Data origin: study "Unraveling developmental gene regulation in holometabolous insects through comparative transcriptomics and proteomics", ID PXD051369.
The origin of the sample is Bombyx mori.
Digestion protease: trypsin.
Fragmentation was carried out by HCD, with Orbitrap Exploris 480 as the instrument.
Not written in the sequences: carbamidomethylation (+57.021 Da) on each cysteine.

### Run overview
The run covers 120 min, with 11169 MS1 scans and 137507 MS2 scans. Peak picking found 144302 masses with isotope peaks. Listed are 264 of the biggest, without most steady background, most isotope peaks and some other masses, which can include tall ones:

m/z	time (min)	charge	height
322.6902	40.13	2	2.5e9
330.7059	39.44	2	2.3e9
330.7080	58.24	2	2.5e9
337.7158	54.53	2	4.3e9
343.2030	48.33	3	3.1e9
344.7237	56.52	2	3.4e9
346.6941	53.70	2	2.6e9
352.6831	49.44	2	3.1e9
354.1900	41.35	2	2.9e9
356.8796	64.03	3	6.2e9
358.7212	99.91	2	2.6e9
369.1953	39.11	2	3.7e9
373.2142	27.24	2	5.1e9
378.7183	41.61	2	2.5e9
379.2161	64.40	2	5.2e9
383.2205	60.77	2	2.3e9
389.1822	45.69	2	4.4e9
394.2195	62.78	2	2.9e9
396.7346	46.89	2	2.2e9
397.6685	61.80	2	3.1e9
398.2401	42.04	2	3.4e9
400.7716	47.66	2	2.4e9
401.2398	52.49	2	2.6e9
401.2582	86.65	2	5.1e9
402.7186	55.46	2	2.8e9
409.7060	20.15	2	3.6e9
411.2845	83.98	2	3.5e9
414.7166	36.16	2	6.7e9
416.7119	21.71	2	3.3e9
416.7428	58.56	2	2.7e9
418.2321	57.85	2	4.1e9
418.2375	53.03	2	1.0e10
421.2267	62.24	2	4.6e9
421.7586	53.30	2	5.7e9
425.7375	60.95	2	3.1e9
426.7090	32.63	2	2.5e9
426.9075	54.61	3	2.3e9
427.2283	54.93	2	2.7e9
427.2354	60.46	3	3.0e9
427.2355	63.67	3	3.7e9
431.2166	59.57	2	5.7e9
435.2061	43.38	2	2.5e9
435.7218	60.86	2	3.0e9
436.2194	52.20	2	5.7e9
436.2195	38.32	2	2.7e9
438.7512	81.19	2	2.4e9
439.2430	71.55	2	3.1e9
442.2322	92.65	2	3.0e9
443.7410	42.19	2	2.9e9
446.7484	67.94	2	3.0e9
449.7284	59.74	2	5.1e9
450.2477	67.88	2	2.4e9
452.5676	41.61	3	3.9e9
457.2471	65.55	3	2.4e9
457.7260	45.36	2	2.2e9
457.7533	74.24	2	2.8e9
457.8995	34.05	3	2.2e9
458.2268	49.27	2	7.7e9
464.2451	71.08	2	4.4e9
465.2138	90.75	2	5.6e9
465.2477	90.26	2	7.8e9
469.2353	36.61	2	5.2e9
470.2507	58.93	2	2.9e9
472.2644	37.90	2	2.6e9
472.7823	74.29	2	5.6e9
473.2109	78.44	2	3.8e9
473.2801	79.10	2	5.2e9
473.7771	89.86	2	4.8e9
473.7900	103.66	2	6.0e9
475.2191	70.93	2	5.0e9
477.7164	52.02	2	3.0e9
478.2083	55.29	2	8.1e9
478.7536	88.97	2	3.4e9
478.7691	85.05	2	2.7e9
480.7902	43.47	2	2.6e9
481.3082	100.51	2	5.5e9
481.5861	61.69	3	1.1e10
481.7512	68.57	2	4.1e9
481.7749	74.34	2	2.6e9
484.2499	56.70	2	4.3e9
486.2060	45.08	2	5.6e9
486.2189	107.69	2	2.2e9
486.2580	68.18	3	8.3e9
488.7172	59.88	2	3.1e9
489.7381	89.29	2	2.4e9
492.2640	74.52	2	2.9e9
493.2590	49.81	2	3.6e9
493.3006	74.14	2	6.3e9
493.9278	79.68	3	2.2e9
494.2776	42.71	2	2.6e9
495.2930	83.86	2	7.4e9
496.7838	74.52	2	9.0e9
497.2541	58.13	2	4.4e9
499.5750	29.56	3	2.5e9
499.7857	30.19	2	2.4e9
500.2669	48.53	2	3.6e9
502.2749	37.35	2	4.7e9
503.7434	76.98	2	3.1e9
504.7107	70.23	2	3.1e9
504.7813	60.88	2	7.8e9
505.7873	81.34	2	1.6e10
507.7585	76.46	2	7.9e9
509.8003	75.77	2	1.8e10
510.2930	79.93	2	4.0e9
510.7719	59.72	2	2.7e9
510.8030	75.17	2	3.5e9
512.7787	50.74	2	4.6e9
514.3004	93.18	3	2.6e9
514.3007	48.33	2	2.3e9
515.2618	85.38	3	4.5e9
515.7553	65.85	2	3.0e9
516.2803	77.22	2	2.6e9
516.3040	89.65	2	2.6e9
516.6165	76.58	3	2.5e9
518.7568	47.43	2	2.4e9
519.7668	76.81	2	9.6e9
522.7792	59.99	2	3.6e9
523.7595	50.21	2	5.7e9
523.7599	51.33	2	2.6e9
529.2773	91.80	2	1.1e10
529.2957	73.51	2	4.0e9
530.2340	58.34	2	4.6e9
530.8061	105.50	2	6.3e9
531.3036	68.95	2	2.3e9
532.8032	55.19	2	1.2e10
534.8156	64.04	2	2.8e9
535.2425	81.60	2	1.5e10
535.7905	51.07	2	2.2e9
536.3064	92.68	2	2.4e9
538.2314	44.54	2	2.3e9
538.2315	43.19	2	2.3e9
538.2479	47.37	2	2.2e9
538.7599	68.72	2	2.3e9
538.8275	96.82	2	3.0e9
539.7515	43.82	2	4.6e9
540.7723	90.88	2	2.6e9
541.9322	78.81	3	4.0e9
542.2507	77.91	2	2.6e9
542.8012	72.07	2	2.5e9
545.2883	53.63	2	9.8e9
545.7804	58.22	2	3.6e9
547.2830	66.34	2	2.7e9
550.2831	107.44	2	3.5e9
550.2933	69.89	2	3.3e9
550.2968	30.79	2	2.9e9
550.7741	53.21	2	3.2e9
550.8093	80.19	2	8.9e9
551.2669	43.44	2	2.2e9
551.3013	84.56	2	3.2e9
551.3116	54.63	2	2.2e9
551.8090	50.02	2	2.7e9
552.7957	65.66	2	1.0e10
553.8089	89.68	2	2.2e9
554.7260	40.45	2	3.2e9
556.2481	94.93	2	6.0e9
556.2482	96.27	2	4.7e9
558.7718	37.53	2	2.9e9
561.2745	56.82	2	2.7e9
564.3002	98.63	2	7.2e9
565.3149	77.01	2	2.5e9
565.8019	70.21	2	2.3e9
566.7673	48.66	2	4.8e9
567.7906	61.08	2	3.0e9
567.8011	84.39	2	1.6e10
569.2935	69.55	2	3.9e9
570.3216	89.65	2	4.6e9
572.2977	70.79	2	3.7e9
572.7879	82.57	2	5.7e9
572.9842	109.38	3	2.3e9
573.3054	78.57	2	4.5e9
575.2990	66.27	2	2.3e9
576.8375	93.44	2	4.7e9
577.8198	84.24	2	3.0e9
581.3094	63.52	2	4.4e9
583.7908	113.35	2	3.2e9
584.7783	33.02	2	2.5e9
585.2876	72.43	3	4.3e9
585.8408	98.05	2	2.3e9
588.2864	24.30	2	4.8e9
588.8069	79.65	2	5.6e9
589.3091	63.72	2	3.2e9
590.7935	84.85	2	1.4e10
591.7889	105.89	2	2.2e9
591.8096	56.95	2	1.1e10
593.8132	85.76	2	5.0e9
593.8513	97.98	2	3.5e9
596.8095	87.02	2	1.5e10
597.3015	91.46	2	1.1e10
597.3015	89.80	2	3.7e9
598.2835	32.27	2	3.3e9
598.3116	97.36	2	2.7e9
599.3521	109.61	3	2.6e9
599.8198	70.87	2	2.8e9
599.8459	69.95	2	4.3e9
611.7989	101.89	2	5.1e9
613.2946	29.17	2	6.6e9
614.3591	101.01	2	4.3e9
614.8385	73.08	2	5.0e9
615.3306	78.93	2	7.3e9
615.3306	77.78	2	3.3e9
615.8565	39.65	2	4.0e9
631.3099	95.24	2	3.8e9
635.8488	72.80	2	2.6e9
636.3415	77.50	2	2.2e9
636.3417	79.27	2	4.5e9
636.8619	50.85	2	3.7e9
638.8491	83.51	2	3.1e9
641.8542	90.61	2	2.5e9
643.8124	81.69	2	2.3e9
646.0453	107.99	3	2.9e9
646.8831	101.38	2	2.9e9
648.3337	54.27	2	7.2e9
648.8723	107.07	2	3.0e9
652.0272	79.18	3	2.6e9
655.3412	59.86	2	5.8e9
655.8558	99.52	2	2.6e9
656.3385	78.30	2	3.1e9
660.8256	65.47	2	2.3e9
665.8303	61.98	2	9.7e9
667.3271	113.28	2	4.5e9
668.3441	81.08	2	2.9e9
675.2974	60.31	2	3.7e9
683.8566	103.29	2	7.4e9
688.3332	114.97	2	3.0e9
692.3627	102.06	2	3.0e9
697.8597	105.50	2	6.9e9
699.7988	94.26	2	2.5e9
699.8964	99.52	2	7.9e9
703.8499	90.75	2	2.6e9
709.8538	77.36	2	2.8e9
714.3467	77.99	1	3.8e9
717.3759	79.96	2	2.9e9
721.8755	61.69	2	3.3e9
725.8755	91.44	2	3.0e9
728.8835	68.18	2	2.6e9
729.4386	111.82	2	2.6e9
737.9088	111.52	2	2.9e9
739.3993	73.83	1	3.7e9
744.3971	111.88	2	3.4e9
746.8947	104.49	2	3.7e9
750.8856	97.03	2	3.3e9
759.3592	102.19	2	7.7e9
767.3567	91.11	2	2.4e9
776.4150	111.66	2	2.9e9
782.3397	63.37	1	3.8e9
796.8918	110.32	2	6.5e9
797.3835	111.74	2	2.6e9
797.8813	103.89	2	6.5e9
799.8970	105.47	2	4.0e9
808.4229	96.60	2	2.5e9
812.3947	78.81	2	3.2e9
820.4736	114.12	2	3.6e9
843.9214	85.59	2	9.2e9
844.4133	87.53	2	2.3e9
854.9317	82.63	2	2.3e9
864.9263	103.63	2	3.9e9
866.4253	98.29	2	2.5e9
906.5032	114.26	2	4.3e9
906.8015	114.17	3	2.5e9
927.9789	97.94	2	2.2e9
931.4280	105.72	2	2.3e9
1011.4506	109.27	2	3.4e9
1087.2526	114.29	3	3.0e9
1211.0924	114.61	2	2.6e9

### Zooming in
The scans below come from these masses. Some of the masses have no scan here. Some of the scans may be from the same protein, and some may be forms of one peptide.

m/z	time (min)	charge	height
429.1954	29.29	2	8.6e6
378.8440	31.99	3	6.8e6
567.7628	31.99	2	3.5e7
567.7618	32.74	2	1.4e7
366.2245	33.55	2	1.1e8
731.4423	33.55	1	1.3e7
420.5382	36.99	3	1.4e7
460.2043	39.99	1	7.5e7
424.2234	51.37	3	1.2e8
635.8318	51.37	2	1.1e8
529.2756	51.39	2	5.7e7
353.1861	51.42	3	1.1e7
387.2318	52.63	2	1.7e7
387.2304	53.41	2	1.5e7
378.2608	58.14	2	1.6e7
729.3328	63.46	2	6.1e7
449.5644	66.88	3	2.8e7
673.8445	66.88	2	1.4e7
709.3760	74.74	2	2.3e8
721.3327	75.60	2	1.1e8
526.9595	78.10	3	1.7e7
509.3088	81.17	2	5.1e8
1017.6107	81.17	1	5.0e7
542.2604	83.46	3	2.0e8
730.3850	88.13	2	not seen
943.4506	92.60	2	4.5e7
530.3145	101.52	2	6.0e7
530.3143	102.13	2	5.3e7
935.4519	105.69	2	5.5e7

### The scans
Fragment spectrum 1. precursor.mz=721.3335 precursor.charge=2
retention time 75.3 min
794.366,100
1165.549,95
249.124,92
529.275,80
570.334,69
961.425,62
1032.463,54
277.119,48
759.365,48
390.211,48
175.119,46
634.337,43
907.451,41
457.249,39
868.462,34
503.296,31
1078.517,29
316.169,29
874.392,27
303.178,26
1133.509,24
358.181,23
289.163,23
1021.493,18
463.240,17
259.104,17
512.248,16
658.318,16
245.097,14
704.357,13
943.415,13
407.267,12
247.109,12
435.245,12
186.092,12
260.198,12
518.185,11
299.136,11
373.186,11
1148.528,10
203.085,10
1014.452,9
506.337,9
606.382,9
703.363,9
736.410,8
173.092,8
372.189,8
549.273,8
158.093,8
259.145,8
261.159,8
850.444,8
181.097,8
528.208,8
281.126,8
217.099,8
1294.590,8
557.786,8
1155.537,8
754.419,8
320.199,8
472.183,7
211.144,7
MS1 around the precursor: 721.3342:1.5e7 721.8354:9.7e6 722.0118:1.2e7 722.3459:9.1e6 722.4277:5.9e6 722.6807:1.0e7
Sequence: FESGNLCMITGGR
Confidence: firm
Ions assigned: 794.366 (y7), 1165.549 (y11), 249.124 (a2), 277.119 (b2), 390.211 (y4), 175.119 (y1), 634.337 (y6), 907.451 (y8), 503.296 (y5), 1078.517 (y10), 289.163 (y3), 1021.493 (y9), 259.104 (internal SGN), 518.185 (b5-NH3), 373.186 (y4-NH3), 1148.528 (y11-NH3), 372.189 (internal SGNL), 158.093 (y1-NH3), 1294.590 (y12)
Probable second peptide in the scan: M[+15.9949]PIVIPSNYTASDTEPEQR/3 at m/z 722.01, with 245.097 (b2), 303.178 (y2), 358.181 (b3), 457.249 (b4), 529.275 (y4), 570.334 (b5), 658.318 (y5), 754.419 (b7), 759.365 (y6), 868.462 (b8), 874.392 (y7), 961.425 (y8), 1032.463 (y9), 1133.509 (y10)

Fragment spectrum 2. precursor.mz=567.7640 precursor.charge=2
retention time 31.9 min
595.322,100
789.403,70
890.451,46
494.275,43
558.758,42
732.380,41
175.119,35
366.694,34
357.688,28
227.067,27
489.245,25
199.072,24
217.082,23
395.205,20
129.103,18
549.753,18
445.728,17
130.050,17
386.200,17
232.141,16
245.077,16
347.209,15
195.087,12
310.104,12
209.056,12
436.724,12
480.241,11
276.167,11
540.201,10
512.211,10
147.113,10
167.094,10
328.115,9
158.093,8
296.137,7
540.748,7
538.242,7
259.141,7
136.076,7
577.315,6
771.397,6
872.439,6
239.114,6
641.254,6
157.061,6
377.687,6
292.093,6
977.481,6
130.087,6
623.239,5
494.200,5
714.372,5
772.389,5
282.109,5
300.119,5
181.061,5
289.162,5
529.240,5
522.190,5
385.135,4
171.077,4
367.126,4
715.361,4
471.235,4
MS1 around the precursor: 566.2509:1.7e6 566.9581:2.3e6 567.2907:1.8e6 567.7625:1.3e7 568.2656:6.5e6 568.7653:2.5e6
Sequence: [+42.0106]-DSTGHTFATR
Confidence: good
Ions assigned: 595.322 (y5), 789.403 (y7), 890.451 (y8), 494.275 (y4), 558.758 (precursor-H2O^2), 732.380 (y6), 175.119 (y1), 366.694 (y6^2), 357.688 (y6-H2O^2), 227.067 (b2-H2O), 489.245 (y9^2), 217.082 (a2), 395.205 (y7^2), 445.728 (y8^2), 130.050 (a1), 386.200 (y7-H2O^2), 245.077 (b2), 347.209 (y3), 195.087 (internal GH), 436.724 (y8-H2O^2), 480.241 (y9-H2O^2), 276.167 (y2), 540.201 (b5), 512.211 (a5), 167.094 (internal GH-CO), 328.115 (b3-H2O), 158.093 (y1-NH3), 296.137 (internal TGH), 259.141 (y2-NH3), 577.315 (y5-H2O), 771.397 (y7-H2O), 872.439 (y8-H2O), 239.114 (internal HT), 641.254 (b6), 977.481 (y9), 623.239 (b6-H2O), 714.372 (y6-H2O), 289.162 (y5-H2O^2), 522.190 (b5-H2O), 385.135 (b4-H2O)

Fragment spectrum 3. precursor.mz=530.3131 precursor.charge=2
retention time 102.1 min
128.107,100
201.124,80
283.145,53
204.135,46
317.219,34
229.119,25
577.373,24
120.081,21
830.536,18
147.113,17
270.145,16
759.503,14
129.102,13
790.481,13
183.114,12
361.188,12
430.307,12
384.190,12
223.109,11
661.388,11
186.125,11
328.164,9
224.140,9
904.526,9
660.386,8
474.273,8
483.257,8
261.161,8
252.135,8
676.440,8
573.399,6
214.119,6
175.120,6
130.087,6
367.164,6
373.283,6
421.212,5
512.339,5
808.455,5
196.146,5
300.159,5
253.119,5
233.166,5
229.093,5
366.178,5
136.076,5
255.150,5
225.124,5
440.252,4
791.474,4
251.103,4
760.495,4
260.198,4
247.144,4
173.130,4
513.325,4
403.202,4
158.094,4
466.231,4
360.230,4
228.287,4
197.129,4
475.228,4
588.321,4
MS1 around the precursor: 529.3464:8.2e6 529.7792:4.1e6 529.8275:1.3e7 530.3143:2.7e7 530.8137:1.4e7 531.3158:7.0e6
Sequence: [+42.0106]-LNNVFIIGK
Confidence: tentative
Ions assigned: 128.107 (a1), 204.135 (y2), 317.219 (y3), 577.373 (y5), 120.081 (immonium F), 147.113 (y1), 270.145 (b2), 129.102 (y1-H2O), 790.481 (y7), 361.188 (internal NVF), 430.307 (y4), 384.190 (b3), 186.125 (y2-H2O), 328.164 (internal NNV), 904.526 (y8), 474.273 (internal NVFI), 483.257 (b4), 261.161 (internal FI), 252.135 (b2-H2O), 676.440 (y6), 214.119 (internal NV), 130.087 (y1-NH3), 367.164 (b3-NH3), 253.119 (b2-NH3), 233.166 (internal FI-CO), 229.093 (internal NN), 366.178 (b3-H2O), 247.144 (internal VF), 466.231 (b4-NH3), 360.230 (internal VFI), 475.228 (internal NNVF)

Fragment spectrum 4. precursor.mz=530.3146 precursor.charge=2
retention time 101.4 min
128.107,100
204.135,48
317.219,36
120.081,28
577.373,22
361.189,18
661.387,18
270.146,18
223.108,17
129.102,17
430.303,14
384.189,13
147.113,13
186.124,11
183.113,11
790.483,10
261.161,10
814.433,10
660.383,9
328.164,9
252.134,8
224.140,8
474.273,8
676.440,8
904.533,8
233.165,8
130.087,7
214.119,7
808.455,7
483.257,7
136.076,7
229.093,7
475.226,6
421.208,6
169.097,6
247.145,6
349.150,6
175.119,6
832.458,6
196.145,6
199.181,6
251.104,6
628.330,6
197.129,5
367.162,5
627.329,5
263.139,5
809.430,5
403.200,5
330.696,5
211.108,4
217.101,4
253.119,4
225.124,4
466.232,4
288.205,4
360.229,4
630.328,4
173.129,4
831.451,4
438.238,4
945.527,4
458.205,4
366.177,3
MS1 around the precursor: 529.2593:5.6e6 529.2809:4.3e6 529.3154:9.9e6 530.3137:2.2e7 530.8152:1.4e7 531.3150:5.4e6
Sequence: [+42.0106]-LNNVFIIGK
Confidence: fair
Ions assigned: 128.107 (a1), 204.135 (y2), 317.219 (y3), 120.081 (immonium F), 577.373 (y5), 361.189 (internal NVF), 270.146 (b2), 129.102 (y1-H2O), 430.303 (y4), 384.189 (b3), 147.113 (y1), 186.124 (y2-H2O), 790.483 (y7), 261.161 (internal FI), 328.164 (internal NNV), 252.134 (b2-H2O), 474.273 (internal NVFI), 676.440 (y6), 904.533 (y8), 233.165 (internal FI-CO), 130.087 (y1-NH3), 214.119 (internal NV), 483.257 (b4), 229.093 (internal NN), 247.145 (internal VF), 367.162 (b3-NH3), 253.119 (b2-NH3), 466.232 (b4-NH3), 360.229 (internal VFI), 630.328 (b5), 366.177 (b3-H2O)

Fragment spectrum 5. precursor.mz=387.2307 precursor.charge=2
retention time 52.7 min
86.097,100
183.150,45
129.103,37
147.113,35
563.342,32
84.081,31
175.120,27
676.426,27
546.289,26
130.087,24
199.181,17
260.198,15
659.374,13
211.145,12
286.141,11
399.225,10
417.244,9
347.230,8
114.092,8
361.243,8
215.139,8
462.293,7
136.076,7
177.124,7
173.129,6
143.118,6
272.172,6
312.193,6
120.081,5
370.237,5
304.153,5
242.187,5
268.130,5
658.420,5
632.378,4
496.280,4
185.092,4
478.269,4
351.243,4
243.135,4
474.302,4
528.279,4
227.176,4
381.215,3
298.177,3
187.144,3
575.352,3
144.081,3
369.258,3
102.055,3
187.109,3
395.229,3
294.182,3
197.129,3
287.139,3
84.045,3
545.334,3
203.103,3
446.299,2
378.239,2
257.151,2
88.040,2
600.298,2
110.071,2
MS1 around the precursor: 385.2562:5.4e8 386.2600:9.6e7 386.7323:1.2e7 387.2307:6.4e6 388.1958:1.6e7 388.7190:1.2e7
Sequence: [+42.0106]-VGTIVSR
Confidence: tentative
Next best: LGDLNIK as its M+1 isotope (speculative)
Ions assigned for the first candidate: 86.097 (immonium L/I), 175.120 (y1), 114.092 (a1), 632.378 (y6), 474.302 (y4), 575.352 (y5), 395.229 (b4-H2O)

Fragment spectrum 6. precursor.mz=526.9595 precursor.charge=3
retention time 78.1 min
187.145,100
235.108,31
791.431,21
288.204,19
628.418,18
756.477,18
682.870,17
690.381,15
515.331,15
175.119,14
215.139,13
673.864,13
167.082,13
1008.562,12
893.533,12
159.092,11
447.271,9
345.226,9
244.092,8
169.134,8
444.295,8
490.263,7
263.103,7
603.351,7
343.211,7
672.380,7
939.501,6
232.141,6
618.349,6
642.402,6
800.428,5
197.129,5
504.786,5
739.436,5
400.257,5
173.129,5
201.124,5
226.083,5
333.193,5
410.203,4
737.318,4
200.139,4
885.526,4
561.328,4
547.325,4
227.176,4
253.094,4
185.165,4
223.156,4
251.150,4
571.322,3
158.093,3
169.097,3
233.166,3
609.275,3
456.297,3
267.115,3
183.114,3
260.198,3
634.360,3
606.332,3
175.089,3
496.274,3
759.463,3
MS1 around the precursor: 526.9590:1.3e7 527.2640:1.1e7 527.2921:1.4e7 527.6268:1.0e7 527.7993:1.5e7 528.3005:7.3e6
Sequence: TIENIDHQLAVLGR
Confidence: firm
Ions assigned: 187.145 (a2), 628.418 (y6), 756.477 (y7), 682.870 (y12^2), 515.331 (y5), 175.119 (y1), 215.139 (b2), 673.864 (y12-H2O^2), 1008.562 (y9), 893.533 (y8), 447.271 (y8^2), 345.226 (y3), 244.092 (internal EN), 444.295 (y4), 232.141 (y2), 618.349 (y11^2), 197.129 (b2-H2O), 504.786 (y9^2), 226.083 (internal EN-H2O), 561.328 (y10^2), 253.094 (internal DH), 158.093 (y1-NH3), 496.274 (y9-NH3^2)

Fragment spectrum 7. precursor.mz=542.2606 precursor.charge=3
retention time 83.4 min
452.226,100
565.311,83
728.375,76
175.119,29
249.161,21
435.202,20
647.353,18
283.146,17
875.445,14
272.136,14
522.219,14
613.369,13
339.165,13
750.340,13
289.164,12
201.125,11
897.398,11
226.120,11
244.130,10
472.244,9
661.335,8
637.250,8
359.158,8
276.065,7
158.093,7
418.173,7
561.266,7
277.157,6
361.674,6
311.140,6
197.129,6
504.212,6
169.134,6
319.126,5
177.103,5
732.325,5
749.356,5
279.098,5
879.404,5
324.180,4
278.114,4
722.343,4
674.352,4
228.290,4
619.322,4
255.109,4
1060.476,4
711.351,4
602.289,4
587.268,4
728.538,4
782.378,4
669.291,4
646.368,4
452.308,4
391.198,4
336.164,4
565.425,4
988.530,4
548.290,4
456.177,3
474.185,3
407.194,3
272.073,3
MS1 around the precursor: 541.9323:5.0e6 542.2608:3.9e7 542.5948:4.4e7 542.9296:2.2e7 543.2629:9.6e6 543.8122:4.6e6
Sequence: not identified

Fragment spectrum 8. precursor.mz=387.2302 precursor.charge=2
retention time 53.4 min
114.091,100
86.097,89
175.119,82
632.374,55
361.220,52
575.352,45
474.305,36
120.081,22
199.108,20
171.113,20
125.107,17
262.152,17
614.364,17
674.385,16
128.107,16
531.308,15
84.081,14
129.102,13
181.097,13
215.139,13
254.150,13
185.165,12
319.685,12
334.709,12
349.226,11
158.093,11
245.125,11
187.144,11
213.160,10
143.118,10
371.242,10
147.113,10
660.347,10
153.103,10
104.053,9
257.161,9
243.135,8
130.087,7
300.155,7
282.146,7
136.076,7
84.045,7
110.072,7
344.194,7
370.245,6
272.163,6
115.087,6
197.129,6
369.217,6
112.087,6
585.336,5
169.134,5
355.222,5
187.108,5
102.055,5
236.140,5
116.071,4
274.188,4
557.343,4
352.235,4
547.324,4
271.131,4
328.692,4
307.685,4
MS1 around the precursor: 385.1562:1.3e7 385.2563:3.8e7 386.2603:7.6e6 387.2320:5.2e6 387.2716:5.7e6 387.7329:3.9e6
Sequence: [+42.0106]-VGTIVSR
Confidence: good
Ions assigned: 114.091 (a1), 86.097 (immonium L/I), 175.119 (y1), 632.374 (y6), 361.220 (y3), 575.352 (y5), 474.305 (y4), 199.108 (b2), 171.113 (a2), 262.152 (y2), 614.364 (y6-H2O), 181.097 (b2-H2O), 215.139 (internal TI), 185.165 (internal IV-CO), 158.093 (y1-NH3), 245.125 (y2-NH3), 187.144 (internal TI-CO), 213.160 (internal IV), 300.155 (b3), 282.146 (b3-H2O), 344.194 (y3-NH3), 272.163 (a3), 197.129 (internal TI-H2O), 112.087 (immonium R-NH3), 187.108 (internal VS), 557.343 (y5-H2O), 307.685 (y6-H2O^2)

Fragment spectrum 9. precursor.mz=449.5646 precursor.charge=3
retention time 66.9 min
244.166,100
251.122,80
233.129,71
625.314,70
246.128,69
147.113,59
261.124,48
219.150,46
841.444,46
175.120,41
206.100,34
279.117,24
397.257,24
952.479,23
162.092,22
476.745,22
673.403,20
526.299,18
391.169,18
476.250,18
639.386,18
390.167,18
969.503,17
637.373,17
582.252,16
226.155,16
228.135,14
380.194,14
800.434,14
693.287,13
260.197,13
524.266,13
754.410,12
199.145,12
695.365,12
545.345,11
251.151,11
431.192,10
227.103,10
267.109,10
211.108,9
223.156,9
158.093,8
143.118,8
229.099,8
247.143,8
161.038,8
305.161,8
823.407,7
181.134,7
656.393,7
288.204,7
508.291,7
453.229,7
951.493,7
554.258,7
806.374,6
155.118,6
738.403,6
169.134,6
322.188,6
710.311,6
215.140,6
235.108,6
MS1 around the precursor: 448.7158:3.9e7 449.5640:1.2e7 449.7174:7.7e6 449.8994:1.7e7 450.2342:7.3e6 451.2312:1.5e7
Sequence: MFVQSDLEHIK
Confidence: firm
Ions assigned: 251.122 (a2), 147.113 (y1), 841.444 (y7), 279.117 (b2), 397.257 (y3), 952.479 (y8-NH3), 476.745 (y8-NH3^2), 526.299 (y4), 476.250 (y8-H2O^2), 639.386 (y5), 969.503 (y8), 380.194 (internal LEH), 260.197 (y2), 754.410 (y6), 508.291 (y4-H2O), 951.493 (y8-H2O)

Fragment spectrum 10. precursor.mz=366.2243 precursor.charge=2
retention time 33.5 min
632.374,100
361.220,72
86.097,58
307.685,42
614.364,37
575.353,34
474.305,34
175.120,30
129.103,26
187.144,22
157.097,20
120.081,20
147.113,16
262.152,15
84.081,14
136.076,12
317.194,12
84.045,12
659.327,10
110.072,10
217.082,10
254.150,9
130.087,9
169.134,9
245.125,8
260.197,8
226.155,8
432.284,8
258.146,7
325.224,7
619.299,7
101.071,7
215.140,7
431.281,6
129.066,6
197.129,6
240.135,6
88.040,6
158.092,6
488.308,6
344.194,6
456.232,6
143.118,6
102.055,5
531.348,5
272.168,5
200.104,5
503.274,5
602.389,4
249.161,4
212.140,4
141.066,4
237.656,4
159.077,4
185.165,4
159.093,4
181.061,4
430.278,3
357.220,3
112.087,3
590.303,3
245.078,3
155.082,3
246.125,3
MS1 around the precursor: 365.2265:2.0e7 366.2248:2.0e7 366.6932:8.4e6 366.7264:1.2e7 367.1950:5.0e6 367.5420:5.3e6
Relative to scan 8, this peptide measures about 42.01 Da lighter. The peaks in common include that scan's y1, y2, y3, y4, y5 and y6. Moved by the same mass: that scan's b2 to 157.097, b3 to 258.146.
Sequence: VGTIVSR
Confidence: firm
Ions assigned: 632.374 (y6), 361.220 (y3), 86.097 (immonium L/I), 307.685 (y6-H2O^2), 614.364 (y6-H2O), 575.353 (y5), 474.305 (y4), 175.120 (y1), 129.103 (a2), 187.144 (internal TI-CO), 157.097 (b2), 262.152 (y2), 245.125 (y2-NH3), 258.146 (b3), 215.140 (internal TI), 197.129 (internal TI-H2O), 240.135 (b3-H2O), 158.092 (y1-NH3), 344.194 (y3-NH3), 141.066 (internal GT-H2O), 237.656 (y4^2), 159.077 (internal GT), 357.220 (precursor-H2O^2), 112.087 (immonium R-NH3)

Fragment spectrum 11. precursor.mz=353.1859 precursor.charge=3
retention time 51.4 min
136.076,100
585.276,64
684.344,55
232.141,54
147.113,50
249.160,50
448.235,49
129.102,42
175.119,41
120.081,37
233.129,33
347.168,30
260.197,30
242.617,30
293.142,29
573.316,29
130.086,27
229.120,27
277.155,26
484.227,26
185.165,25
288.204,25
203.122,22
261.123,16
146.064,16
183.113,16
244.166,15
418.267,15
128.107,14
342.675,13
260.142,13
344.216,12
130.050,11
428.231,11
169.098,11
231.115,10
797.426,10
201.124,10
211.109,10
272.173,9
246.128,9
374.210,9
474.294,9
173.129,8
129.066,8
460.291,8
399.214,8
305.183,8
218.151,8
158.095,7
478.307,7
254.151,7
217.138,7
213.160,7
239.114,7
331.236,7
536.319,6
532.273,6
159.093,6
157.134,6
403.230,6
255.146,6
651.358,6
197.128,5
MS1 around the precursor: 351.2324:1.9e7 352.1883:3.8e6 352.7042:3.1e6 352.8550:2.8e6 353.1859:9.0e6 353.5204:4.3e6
Sequence: PYLVTHDGR
Confidence: firm
Ions assigned: 136.076 (immonium Y), 585.276 (y5), 684.344 (y6), 232.141 (y2), 249.160 (internal YL-CO), 175.119 (y1), 233.129 (a2), 347.168 (y3), 242.617 (y4^2), 293.142 (y5^2), 277.155 (internal YL), 484.227 (y4), 185.165 (internal LV-CO), 261.123 (b2), 183.113 (internal VT-H2O), 342.675 (y6^2), 797.426 (y7), 201.124 (internal VT), 374.210 (b3), 173.129 (internal VT-CO), 399.214 (y7^2), 158.095 (y1-NH3), 213.160 (internal LV), 239.114 (internal TH)

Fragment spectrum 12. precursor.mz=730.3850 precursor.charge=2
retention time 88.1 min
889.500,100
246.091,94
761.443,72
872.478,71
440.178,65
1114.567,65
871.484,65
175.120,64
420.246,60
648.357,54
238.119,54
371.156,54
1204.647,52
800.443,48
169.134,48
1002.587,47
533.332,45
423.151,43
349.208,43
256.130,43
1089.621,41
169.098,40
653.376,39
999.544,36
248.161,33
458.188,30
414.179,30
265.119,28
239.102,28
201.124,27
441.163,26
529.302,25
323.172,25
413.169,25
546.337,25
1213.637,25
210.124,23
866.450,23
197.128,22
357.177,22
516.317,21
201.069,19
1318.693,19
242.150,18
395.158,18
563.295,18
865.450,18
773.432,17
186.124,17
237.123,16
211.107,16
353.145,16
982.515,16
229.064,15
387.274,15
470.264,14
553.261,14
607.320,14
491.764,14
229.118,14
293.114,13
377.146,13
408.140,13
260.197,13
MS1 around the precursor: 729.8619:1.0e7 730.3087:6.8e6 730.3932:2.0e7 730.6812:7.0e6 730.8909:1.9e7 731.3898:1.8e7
Sequence: [+42.0106]-VNDSIQLDIATTK
Confidence: fair
Ions assigned: 889.500 (y8), 761.443 (y7), 872.478 (y8-NH3), 440.178 (b4-H2O), 871.484 (y8-H2O), 420.246 (y4), 648.357 (y6), 238.119 (b2-H2O), 371.156 (b3), 1204.647 (y11), 1002.587 (y9), 533.332 (y5), 349.208 (y3), 256.130 (b2), 1089.621 (y10), 248.161 (y2), 458.188 (b4), 239.102 (b2-NH3), 201.124 (internal SI), 441.163 (b4-NH3), 357.177 (internal QLD), 1318.693 (y12), 242.150 (internal IQ), 353.145 (b3-H2O), 470.264 (internal IQLD), 553.261 (b5-H2O), 229.118 (internal LD)

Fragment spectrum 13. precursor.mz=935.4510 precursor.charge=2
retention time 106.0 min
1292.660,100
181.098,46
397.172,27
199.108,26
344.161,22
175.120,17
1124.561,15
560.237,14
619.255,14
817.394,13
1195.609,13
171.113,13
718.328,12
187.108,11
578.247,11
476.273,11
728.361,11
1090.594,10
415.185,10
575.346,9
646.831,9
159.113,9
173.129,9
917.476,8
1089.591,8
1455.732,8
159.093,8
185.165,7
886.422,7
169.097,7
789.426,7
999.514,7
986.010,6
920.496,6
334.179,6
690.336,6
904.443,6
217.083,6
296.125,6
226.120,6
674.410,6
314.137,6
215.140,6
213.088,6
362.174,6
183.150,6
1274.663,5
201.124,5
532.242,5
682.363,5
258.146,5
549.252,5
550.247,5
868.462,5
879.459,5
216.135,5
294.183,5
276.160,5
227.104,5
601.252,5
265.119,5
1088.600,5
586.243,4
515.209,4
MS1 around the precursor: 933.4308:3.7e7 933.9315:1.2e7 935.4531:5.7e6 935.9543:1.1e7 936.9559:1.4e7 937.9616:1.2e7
Sequence: TDPTYPAGFMDVVSIEK
Confidence: firm
Ions assigned: 1292.660 (y12), 181.098 (internal PT-H2O), 397.172 (b4-H2O), 199.108 (internal PT), 344.161 (internal PTY-H2O), 1124.561 (y10), 560.237 (b5-H2O), 619.255 (internal PAGFMD), 1195.609 (y11), 171.113 (internal PT-CO), 187.108 (internal VS), 578.247 (b5), 476.273 (y4), 728.361 (y13^2), 415.185 (b4), 575.346 (y5), 646.831 (y12^2), 159.113 (internal VS-CO), 173.129 (internal SI-CO), 1455.732 (y13), 169.097 (internal PA), 789.426 (y7), 217.083 (b2), 296.125 (b3-H2O), 226.120 (internal PAG), 674.410 (y6), 314.137 (b3), 213.088 (internal DP), 362.174 (internal PTY), 1274.663 (y12-H2O), 201.124 (internal SI), 258.146 (y2-H2O), 276.160 (y2), 265.119 (internal TY)

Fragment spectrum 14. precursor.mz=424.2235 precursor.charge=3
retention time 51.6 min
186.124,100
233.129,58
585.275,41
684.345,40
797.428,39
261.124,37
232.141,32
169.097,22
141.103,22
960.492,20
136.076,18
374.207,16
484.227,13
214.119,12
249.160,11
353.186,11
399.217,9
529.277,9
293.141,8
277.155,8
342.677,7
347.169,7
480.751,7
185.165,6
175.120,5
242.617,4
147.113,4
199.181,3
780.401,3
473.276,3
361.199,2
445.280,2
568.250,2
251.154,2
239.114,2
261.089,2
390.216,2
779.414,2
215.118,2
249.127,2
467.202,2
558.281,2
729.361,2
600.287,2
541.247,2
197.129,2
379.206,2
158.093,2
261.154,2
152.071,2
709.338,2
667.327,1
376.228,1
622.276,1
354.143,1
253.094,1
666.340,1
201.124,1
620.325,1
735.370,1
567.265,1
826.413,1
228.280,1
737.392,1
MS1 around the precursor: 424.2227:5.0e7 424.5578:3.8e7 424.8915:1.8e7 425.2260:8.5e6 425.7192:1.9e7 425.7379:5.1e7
Compared with scan 11, this peptide measures about 213.11 Da heavier. Recurring here: scan 11's y4, y4^2, y5, y5^2, y6, y6^2, y7 and y7^2.
Sequence: NVPYLVTHDGR
Confidence: firm
Ions assigned: 186.124 (a2), 233.129 (internal PY-CO), 585.275 (y5), 684.345 (y6), 797.428 (y7), 261.124 (internal PY), 232.141 (y2), 960.492 (y8), 136.076 (immonium Y), 374.207 (internal PYL), 484.227 (y4), 214.119 (b2), 249.160 (internal YL-CO), 353.186 (y9^3), 399.217 (y7^2), 529.277 (y9^2), 293.141 (y5^2), 277.155 (internal YL), 342.677 (y6^2), 347.169 (y3), 480.751 (y8^2), 175.120 (y1), 242.617 (y4^2), 780.401 (y7-NH3), 473.276 (internal VPYL), 568.250 (y5-NH3), 239.114 (internal TH), 390.216 (y7-H2O^2), 779.414 (y7-H2O), 467.202 (y4-NH3), 197.129 (internal VP), 158.093 (y1-NH3), 354.143 (internal THD), 253.094 (internal HD), 666.340 (y6-H2O), 201.124 (internal VT), 567.265 (y5-H2O)

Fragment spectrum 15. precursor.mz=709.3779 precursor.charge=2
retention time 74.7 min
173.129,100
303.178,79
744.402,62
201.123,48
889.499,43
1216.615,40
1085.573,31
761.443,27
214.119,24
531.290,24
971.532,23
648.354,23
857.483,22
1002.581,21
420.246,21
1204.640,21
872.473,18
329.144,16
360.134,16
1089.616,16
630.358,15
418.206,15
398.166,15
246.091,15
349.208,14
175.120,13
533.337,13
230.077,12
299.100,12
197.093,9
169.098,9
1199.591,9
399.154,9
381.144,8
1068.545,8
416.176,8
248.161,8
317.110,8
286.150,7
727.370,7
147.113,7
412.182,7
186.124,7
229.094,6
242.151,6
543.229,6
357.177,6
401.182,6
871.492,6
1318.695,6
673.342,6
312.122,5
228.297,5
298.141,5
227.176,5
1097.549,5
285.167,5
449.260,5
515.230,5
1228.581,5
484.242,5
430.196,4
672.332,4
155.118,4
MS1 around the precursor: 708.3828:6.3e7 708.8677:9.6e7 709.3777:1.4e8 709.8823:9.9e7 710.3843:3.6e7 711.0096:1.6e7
Sequence: VNDSIQLDIATTK
Confidence: good
Ions assigned: 744.402 (y7-NH3), 889.499 (y8), 761.443 (y7), 214.119 (b2), 648.354 (y6), 1002.581 (y9), 420.246 (y4), 1204.640 (y11), 872.473 (y8-NH3), 329.144 (b3), 1089.616 (y10), 398.166 (b4-H2O), 349.208 (y3), 533.337 (y5), 230.077 (internal ND), 299.100 (internal NDS-H2O), 197.093 (b2-NH3), 399.154 (b4-NH3), 416.176 (b4), 248.161 (y2), 317.110 (internal NDS), 147.113 (y1), 186.124 (a2), 242.151 (internal IQ), 357.177 (internal QLD), 871.492 (y8-H2O), 1318.695 (y12), 312.122 (b3-NH3), 430.196 (internal NDSI)
Probable second peptide in the scan: TVMNNINVLDQR/2 at m/z 708.87, with 175.120 (y1), 201.123 (b2), 303.178 (y2), 418.206 (y3), 531.290 (y4), 630.358 (y5), 857.483 (y7), 971.532 (y8), 1085.573 (y9), 1216.615 (y10)

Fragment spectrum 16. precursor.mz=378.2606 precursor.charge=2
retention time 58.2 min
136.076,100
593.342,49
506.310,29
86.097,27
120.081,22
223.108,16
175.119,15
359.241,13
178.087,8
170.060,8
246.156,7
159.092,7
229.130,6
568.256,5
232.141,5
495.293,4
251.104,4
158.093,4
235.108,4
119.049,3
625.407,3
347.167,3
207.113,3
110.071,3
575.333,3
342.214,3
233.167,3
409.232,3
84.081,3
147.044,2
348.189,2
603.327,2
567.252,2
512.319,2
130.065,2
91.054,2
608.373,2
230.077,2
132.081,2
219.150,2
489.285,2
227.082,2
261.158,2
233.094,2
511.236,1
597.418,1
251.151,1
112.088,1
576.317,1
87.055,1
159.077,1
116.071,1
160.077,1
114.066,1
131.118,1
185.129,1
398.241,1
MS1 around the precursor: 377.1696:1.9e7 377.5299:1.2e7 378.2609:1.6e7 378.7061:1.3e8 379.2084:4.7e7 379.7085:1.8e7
Sequence: unknown

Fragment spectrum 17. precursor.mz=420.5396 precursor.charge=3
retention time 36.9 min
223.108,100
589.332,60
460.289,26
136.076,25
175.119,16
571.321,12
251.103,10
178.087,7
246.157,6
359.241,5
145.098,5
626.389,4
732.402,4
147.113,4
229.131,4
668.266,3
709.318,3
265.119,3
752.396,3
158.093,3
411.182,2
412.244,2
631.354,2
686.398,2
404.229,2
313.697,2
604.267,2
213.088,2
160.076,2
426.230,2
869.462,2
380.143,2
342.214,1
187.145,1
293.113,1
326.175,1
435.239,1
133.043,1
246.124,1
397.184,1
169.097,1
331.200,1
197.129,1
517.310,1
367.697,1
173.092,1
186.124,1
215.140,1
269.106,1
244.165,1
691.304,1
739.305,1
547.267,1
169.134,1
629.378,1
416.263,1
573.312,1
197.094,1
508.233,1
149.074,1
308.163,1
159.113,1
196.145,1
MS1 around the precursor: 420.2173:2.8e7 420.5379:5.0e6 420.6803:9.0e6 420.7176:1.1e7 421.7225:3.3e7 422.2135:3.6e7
Sequence: MQMHTNLTQR
Confidence: good
Ions assigned: 175.119 (y1), 732.402 (y6), 158.093 (y1-NH3), 631.354 (y5), 404.229 (y3), 426.230 (y7-H2O^2), 869.462 (y7), 435.239 (y7^2), 517.310 (y4)

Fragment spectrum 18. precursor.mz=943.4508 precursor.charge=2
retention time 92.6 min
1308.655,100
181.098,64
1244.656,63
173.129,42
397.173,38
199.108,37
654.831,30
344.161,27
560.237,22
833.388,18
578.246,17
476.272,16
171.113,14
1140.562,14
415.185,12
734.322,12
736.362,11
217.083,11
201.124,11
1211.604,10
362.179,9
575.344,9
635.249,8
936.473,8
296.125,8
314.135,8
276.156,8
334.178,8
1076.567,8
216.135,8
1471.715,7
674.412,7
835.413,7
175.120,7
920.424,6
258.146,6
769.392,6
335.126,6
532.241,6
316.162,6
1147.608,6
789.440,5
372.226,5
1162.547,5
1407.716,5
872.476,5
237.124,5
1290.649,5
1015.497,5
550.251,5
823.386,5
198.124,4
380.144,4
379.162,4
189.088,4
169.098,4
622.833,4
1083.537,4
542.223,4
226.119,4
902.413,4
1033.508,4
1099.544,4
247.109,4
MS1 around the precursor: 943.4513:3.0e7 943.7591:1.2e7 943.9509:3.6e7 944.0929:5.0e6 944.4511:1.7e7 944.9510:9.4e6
Relative to scan 13, this peptide measures about 16.00 Da heavier. The peaks in common include that scan's b3, b4, b5, y2, y4, y5, y6 and y7. Shifted by that mass, divided by the ion's charge: scan 13's y10 to 1140.562, y11 to 1211.604, y12 to 1308.655, y12^2 to 654.831, y13 to 1471.715.
Sequence: TDPTYPAGFM[+15.9949]DVVSIEK
Confidence: firm
Ions assigned: 1308.655 (y12), 181.098 (internal PT-H2O), 1244.656 (y12-CH4SO), 173.129 (internal SI-CO), 397.173 (b4-H2O), 199.108 (internal PT), 654.831 (y12^2), 560.237 (b5-H2O), 578.246 (b5), 476.272 (y4), 171.113 (internal PT-CO), 1140.562 (y10), 415.185 (b4), 736.362 (y13^2), 217.083 (b2), 201.124 (internal SI), 1211.604 (y11), 575.344 (y5), 635.249 (internal PAGFM[+15.9949]D), 936.473 (y8), 296.125 (b3-H2O), 314.135 (b3), 276.156 (y2), 1076.567 (y10-CH4SO), 1471.715 (y13), 674.412 (y6), 835.413 (y15^2), 258.146 (y2-H2O), 1147.608 (y11-CH4SO), 789.440 (y7), 1407.716 (y13-CH4SO), 872.476 (y8-CH4SO), 1290.649 (y12-H2O), 550.251 (a5), 189.088 (a2), 169.098 (internal PA), 622.833 (y12-CH4SO^2), 1083.537 (y9), 226.119 (internal PAG)

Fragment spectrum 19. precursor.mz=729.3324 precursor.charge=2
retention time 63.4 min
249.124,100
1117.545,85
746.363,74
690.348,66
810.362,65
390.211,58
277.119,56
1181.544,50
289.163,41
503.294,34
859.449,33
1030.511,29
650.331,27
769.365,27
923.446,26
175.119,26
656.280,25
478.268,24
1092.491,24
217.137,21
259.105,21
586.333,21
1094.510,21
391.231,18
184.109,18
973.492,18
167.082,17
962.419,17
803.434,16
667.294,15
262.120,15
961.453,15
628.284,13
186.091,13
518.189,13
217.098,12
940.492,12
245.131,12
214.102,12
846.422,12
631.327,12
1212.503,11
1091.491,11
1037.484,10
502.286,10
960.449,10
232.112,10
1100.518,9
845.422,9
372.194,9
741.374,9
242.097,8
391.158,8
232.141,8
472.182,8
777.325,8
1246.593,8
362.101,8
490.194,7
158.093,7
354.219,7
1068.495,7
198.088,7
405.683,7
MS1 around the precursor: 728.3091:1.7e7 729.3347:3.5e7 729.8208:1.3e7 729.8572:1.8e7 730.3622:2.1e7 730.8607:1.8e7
Compared with scan 1, this peptide measures about 16.00 Da heavier. The peaks in common include that scan's b2, y1, y3, y4 and y5. Moved by the same mass: that scan's y6 to 650.331, y7 to 810.362, y8 to 923.446, y9 to 1037.484, y10 to 1094.510.
Sequence: FESGNLCM[+15.9949]ITGGR
Confidence: firm
Ions assigned: 249.124 (a2), 1117.545 (y11-CH4SO), 746.363 (y7-CH4SO), 810.362 (y7), 390.211 (y4), 277.119 (b2), 1181.544 (y11), 289.163 (y3), 503.294 (y5), 859.449 (y8-CH4SO), 1030.511 (y10-CH4SO), 650.331 (y6), 923.446 (y8), 175.119 (y1), 259.105 (internal SGN), 586.333 (y6-CH4SO), 1094.510 (y10), 973.492 (y9-CH4SO), 518.189 (b5-NH3), 1037.484 (y9), 232.141 (y2), 1246.593 (y12-CH4SO), 158.093 (y1-NH3), 405.683 (y7^2)
Probable second peptide in the scan: FNEQHIPDSPFK/2 at m/z 729.86, with 262.120 (b2), 478.268 (y4), 656.280 (b5), 690.348 (y6), 769.365 (b6), 803.434 (y7), 940.492 (y8)

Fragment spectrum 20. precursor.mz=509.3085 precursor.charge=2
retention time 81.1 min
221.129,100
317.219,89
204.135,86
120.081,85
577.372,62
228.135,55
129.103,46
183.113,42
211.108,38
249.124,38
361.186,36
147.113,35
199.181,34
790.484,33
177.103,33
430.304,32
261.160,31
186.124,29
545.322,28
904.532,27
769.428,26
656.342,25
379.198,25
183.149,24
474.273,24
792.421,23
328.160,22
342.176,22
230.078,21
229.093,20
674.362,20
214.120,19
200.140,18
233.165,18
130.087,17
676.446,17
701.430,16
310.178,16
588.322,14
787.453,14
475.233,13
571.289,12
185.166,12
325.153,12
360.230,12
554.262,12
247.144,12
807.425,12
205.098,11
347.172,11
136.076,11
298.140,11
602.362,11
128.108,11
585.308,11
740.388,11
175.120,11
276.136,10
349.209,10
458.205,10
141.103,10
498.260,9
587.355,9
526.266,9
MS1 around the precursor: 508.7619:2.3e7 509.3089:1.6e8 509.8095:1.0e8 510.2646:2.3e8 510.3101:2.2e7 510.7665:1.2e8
Sequence: LNNVFIIGK
Confidence: firm
Ions assigned: 317.219 (y3), 204.135 (y2), 120.081 (immonium F), 577.372 (y5), 228.135 (b2), 129.103 (y1-H2O), 211.108 (b2-NH3), 361.186 (internal NVF), 147.113 (y1), 790.484 (y7), 430.304 (y4), 261.160 (internal FI), 186.124 (y2-H2O), 904.532 (y8), 474.273 (internal NVFI), 328.160 (internal NNV), 342.176 (b3), 229.093 (internal NN), 214.120 (internal NV), 200.140 (a2), 233.165 (internal FI-CO), 130.087 (y1-NH3), 676.446 (y6), 588.322 (b5), 475.233 (internal NNVF), 571.289 (b5-NH3), 325.153 (b3-NH3), 360.230 (internal VFI), 247.144 (internal VF)

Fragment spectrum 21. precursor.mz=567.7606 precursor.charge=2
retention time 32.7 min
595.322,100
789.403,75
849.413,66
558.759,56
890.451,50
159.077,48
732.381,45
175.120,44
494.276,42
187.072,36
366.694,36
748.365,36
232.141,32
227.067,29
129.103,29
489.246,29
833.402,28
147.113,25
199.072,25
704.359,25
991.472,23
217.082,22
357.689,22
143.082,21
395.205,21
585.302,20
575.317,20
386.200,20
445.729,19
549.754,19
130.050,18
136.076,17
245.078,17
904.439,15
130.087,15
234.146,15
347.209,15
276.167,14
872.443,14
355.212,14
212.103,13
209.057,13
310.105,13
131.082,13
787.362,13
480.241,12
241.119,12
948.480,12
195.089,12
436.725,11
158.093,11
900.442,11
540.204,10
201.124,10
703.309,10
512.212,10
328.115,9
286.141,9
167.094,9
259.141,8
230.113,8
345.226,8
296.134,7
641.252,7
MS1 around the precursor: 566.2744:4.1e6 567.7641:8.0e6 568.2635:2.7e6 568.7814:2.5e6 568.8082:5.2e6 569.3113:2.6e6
Same precursor as scan 2. Recurring here: that scan's y5, y6, y6^2, y7, y7^2, y8, y8^2 and y9^2.
Sequence: [+42.0106]-DSTGHTFATR
Confidence: good
Ions assigned: 595.322 (y5), 789.403 (y7), 558.759 (precursor-H2O^2), 890.451 (y8), 159.077 (internal TG), 732.381 (y6), 175.120 (y1), 494.276 (y4), 366.694 (y6^2), 227.067 (b2-H2O), 489.246 (y9^2), 217.082 (a2), 357.689 (y6-H2O^2), 395.205 (y7^2), 386.200 (y7-H2O^2), 445.729 (y8^2), 130.050 (a1), 245.078 (b2), 347.209 (y3), 276.167 (y2), 872.443 (y8-H2O), 131.082 (internal TG-CO), 480.241 (y9-H2O^2), 195.089 (internal GH), 436.725 (y8-H2O^2), 158.093 (y1-NH3), 540.204 (b5), 512.212 (a5), 328.115 (b3-H2O), 167.094 (internal GH-CO), 259.141 (y2-NH3), 296.134 (internal TGH), 641.252 (b6)

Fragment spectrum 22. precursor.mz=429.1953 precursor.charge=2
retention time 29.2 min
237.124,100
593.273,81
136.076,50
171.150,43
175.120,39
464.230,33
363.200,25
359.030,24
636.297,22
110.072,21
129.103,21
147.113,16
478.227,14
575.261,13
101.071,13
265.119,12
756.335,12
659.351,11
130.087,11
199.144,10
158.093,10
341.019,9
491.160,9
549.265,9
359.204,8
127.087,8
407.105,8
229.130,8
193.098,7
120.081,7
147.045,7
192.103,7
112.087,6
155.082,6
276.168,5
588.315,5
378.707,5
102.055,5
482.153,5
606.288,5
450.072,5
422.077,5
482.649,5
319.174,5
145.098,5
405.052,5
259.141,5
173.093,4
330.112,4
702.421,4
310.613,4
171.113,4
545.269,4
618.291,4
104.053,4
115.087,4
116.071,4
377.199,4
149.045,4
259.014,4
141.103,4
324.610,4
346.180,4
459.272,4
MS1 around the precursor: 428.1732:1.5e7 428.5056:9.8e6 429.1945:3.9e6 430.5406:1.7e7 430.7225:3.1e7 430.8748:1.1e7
Sequence: TYESMAR
Confidence: firm
Ions assigned: 237.124 (a2), 593.273 (y5), 136.076 (immonium Y), 175.120 (y1), 464.230 (y4), 575.261 (y5-H2O), 265.119 (b2), 756.335 (y6), 158.093 (y1-NH3), 229.130 (y2-NH3), 112.087 (immonium R-NH3), 102.055 (immonium E), 104.053 (immonium M), 377.199 (y3)

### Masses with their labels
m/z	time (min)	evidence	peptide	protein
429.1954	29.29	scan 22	TYESMAR	Prefoldin subunit 1 (A0A8R1WJP0)
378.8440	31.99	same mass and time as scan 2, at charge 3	[+42.0106]-DSTGHTFATR	RpS4
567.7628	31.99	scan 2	[+42.0106]-DSTGHTFATR	RpS4
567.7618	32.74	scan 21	[+42.0106]-DSTGHTFATR	RpS4
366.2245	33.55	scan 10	VGTIVSR	RpS4
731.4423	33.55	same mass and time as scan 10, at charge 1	VGTIVSR	RpS4
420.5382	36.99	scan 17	MQMHTNLTQR	Prefoldin subunit 1 (A0A8R1WJP0)
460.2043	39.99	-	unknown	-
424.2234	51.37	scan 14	NVPYLVTHDGR	RpS4
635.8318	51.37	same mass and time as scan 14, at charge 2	NVPYLVTHDGR	RpS4
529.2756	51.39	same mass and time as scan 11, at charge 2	PYLVTHDGR	RpS4
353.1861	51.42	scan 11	PYLVTHDGR	RpS4
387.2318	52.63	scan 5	[+42.0106]-VGTIVSR (uncertain)	RpS4, if the peptide is right
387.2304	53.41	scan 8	[+42.0106]-VGTIVSR	RpS4
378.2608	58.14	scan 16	unknown	-
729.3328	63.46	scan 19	FESGNLCM[+15.9949]ITGGR	RpS4
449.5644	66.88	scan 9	MFVQSDLEHIK	Prefoldin subunit 1 (A0A8R1WJP0)
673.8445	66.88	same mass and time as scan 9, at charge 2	MFVQSDLEHIK	Prefoldin subunit 1 (A0A8R1WJP0)
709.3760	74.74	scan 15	VNDSIQLDIATTK	RpS4
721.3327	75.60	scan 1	FESGNLCMITGGR	RpS4
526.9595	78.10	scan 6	TIENIDHQLAVLGR	Prefoldin subunit 1 (A0A8R1WJP0)
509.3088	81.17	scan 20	LNNVFIIGK	RpS4
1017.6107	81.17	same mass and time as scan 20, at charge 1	LNNVFIIGK	RpS4
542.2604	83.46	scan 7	unknown	-
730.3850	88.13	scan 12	[+42.0106]-VNDSIQLDIATTK (uncertain)	RpS4, if the peptide is right
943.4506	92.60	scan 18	TDPTYPAGFM[+15.9949]DVVSIEK	RpS4
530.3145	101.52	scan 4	[+42.0106]-LNNVFIIGK (uncertain)	RpS4, if the peptide is right
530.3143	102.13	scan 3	[+42.0106]-LNNVFIIGK (uncertain)	RpS4, if the peptide is right
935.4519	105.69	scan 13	TDPTYPAGFMDVVSIEK	RpS4

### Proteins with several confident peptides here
- Scans 1, 2, 8, 10, 11, 13, 14, 15, 18, 19, 20 and 21: 8 peptides of Small ribosomal subunit protein eS4 (RpS4, Q5UAP0). These scans cover residues 78-94, 135-145, 156-168, 175-187, 192-198 and 212-230 of its 263 residues. Scans 3, 4, 5 and 12 may belong here too.
- Scans 6, 9, 17 and 22: 4 peptides of Prefoldin subunit 1 (101741311, A0A8R1WJP0). These scans cover residues 26-49 and 60-77 of its 138 residues.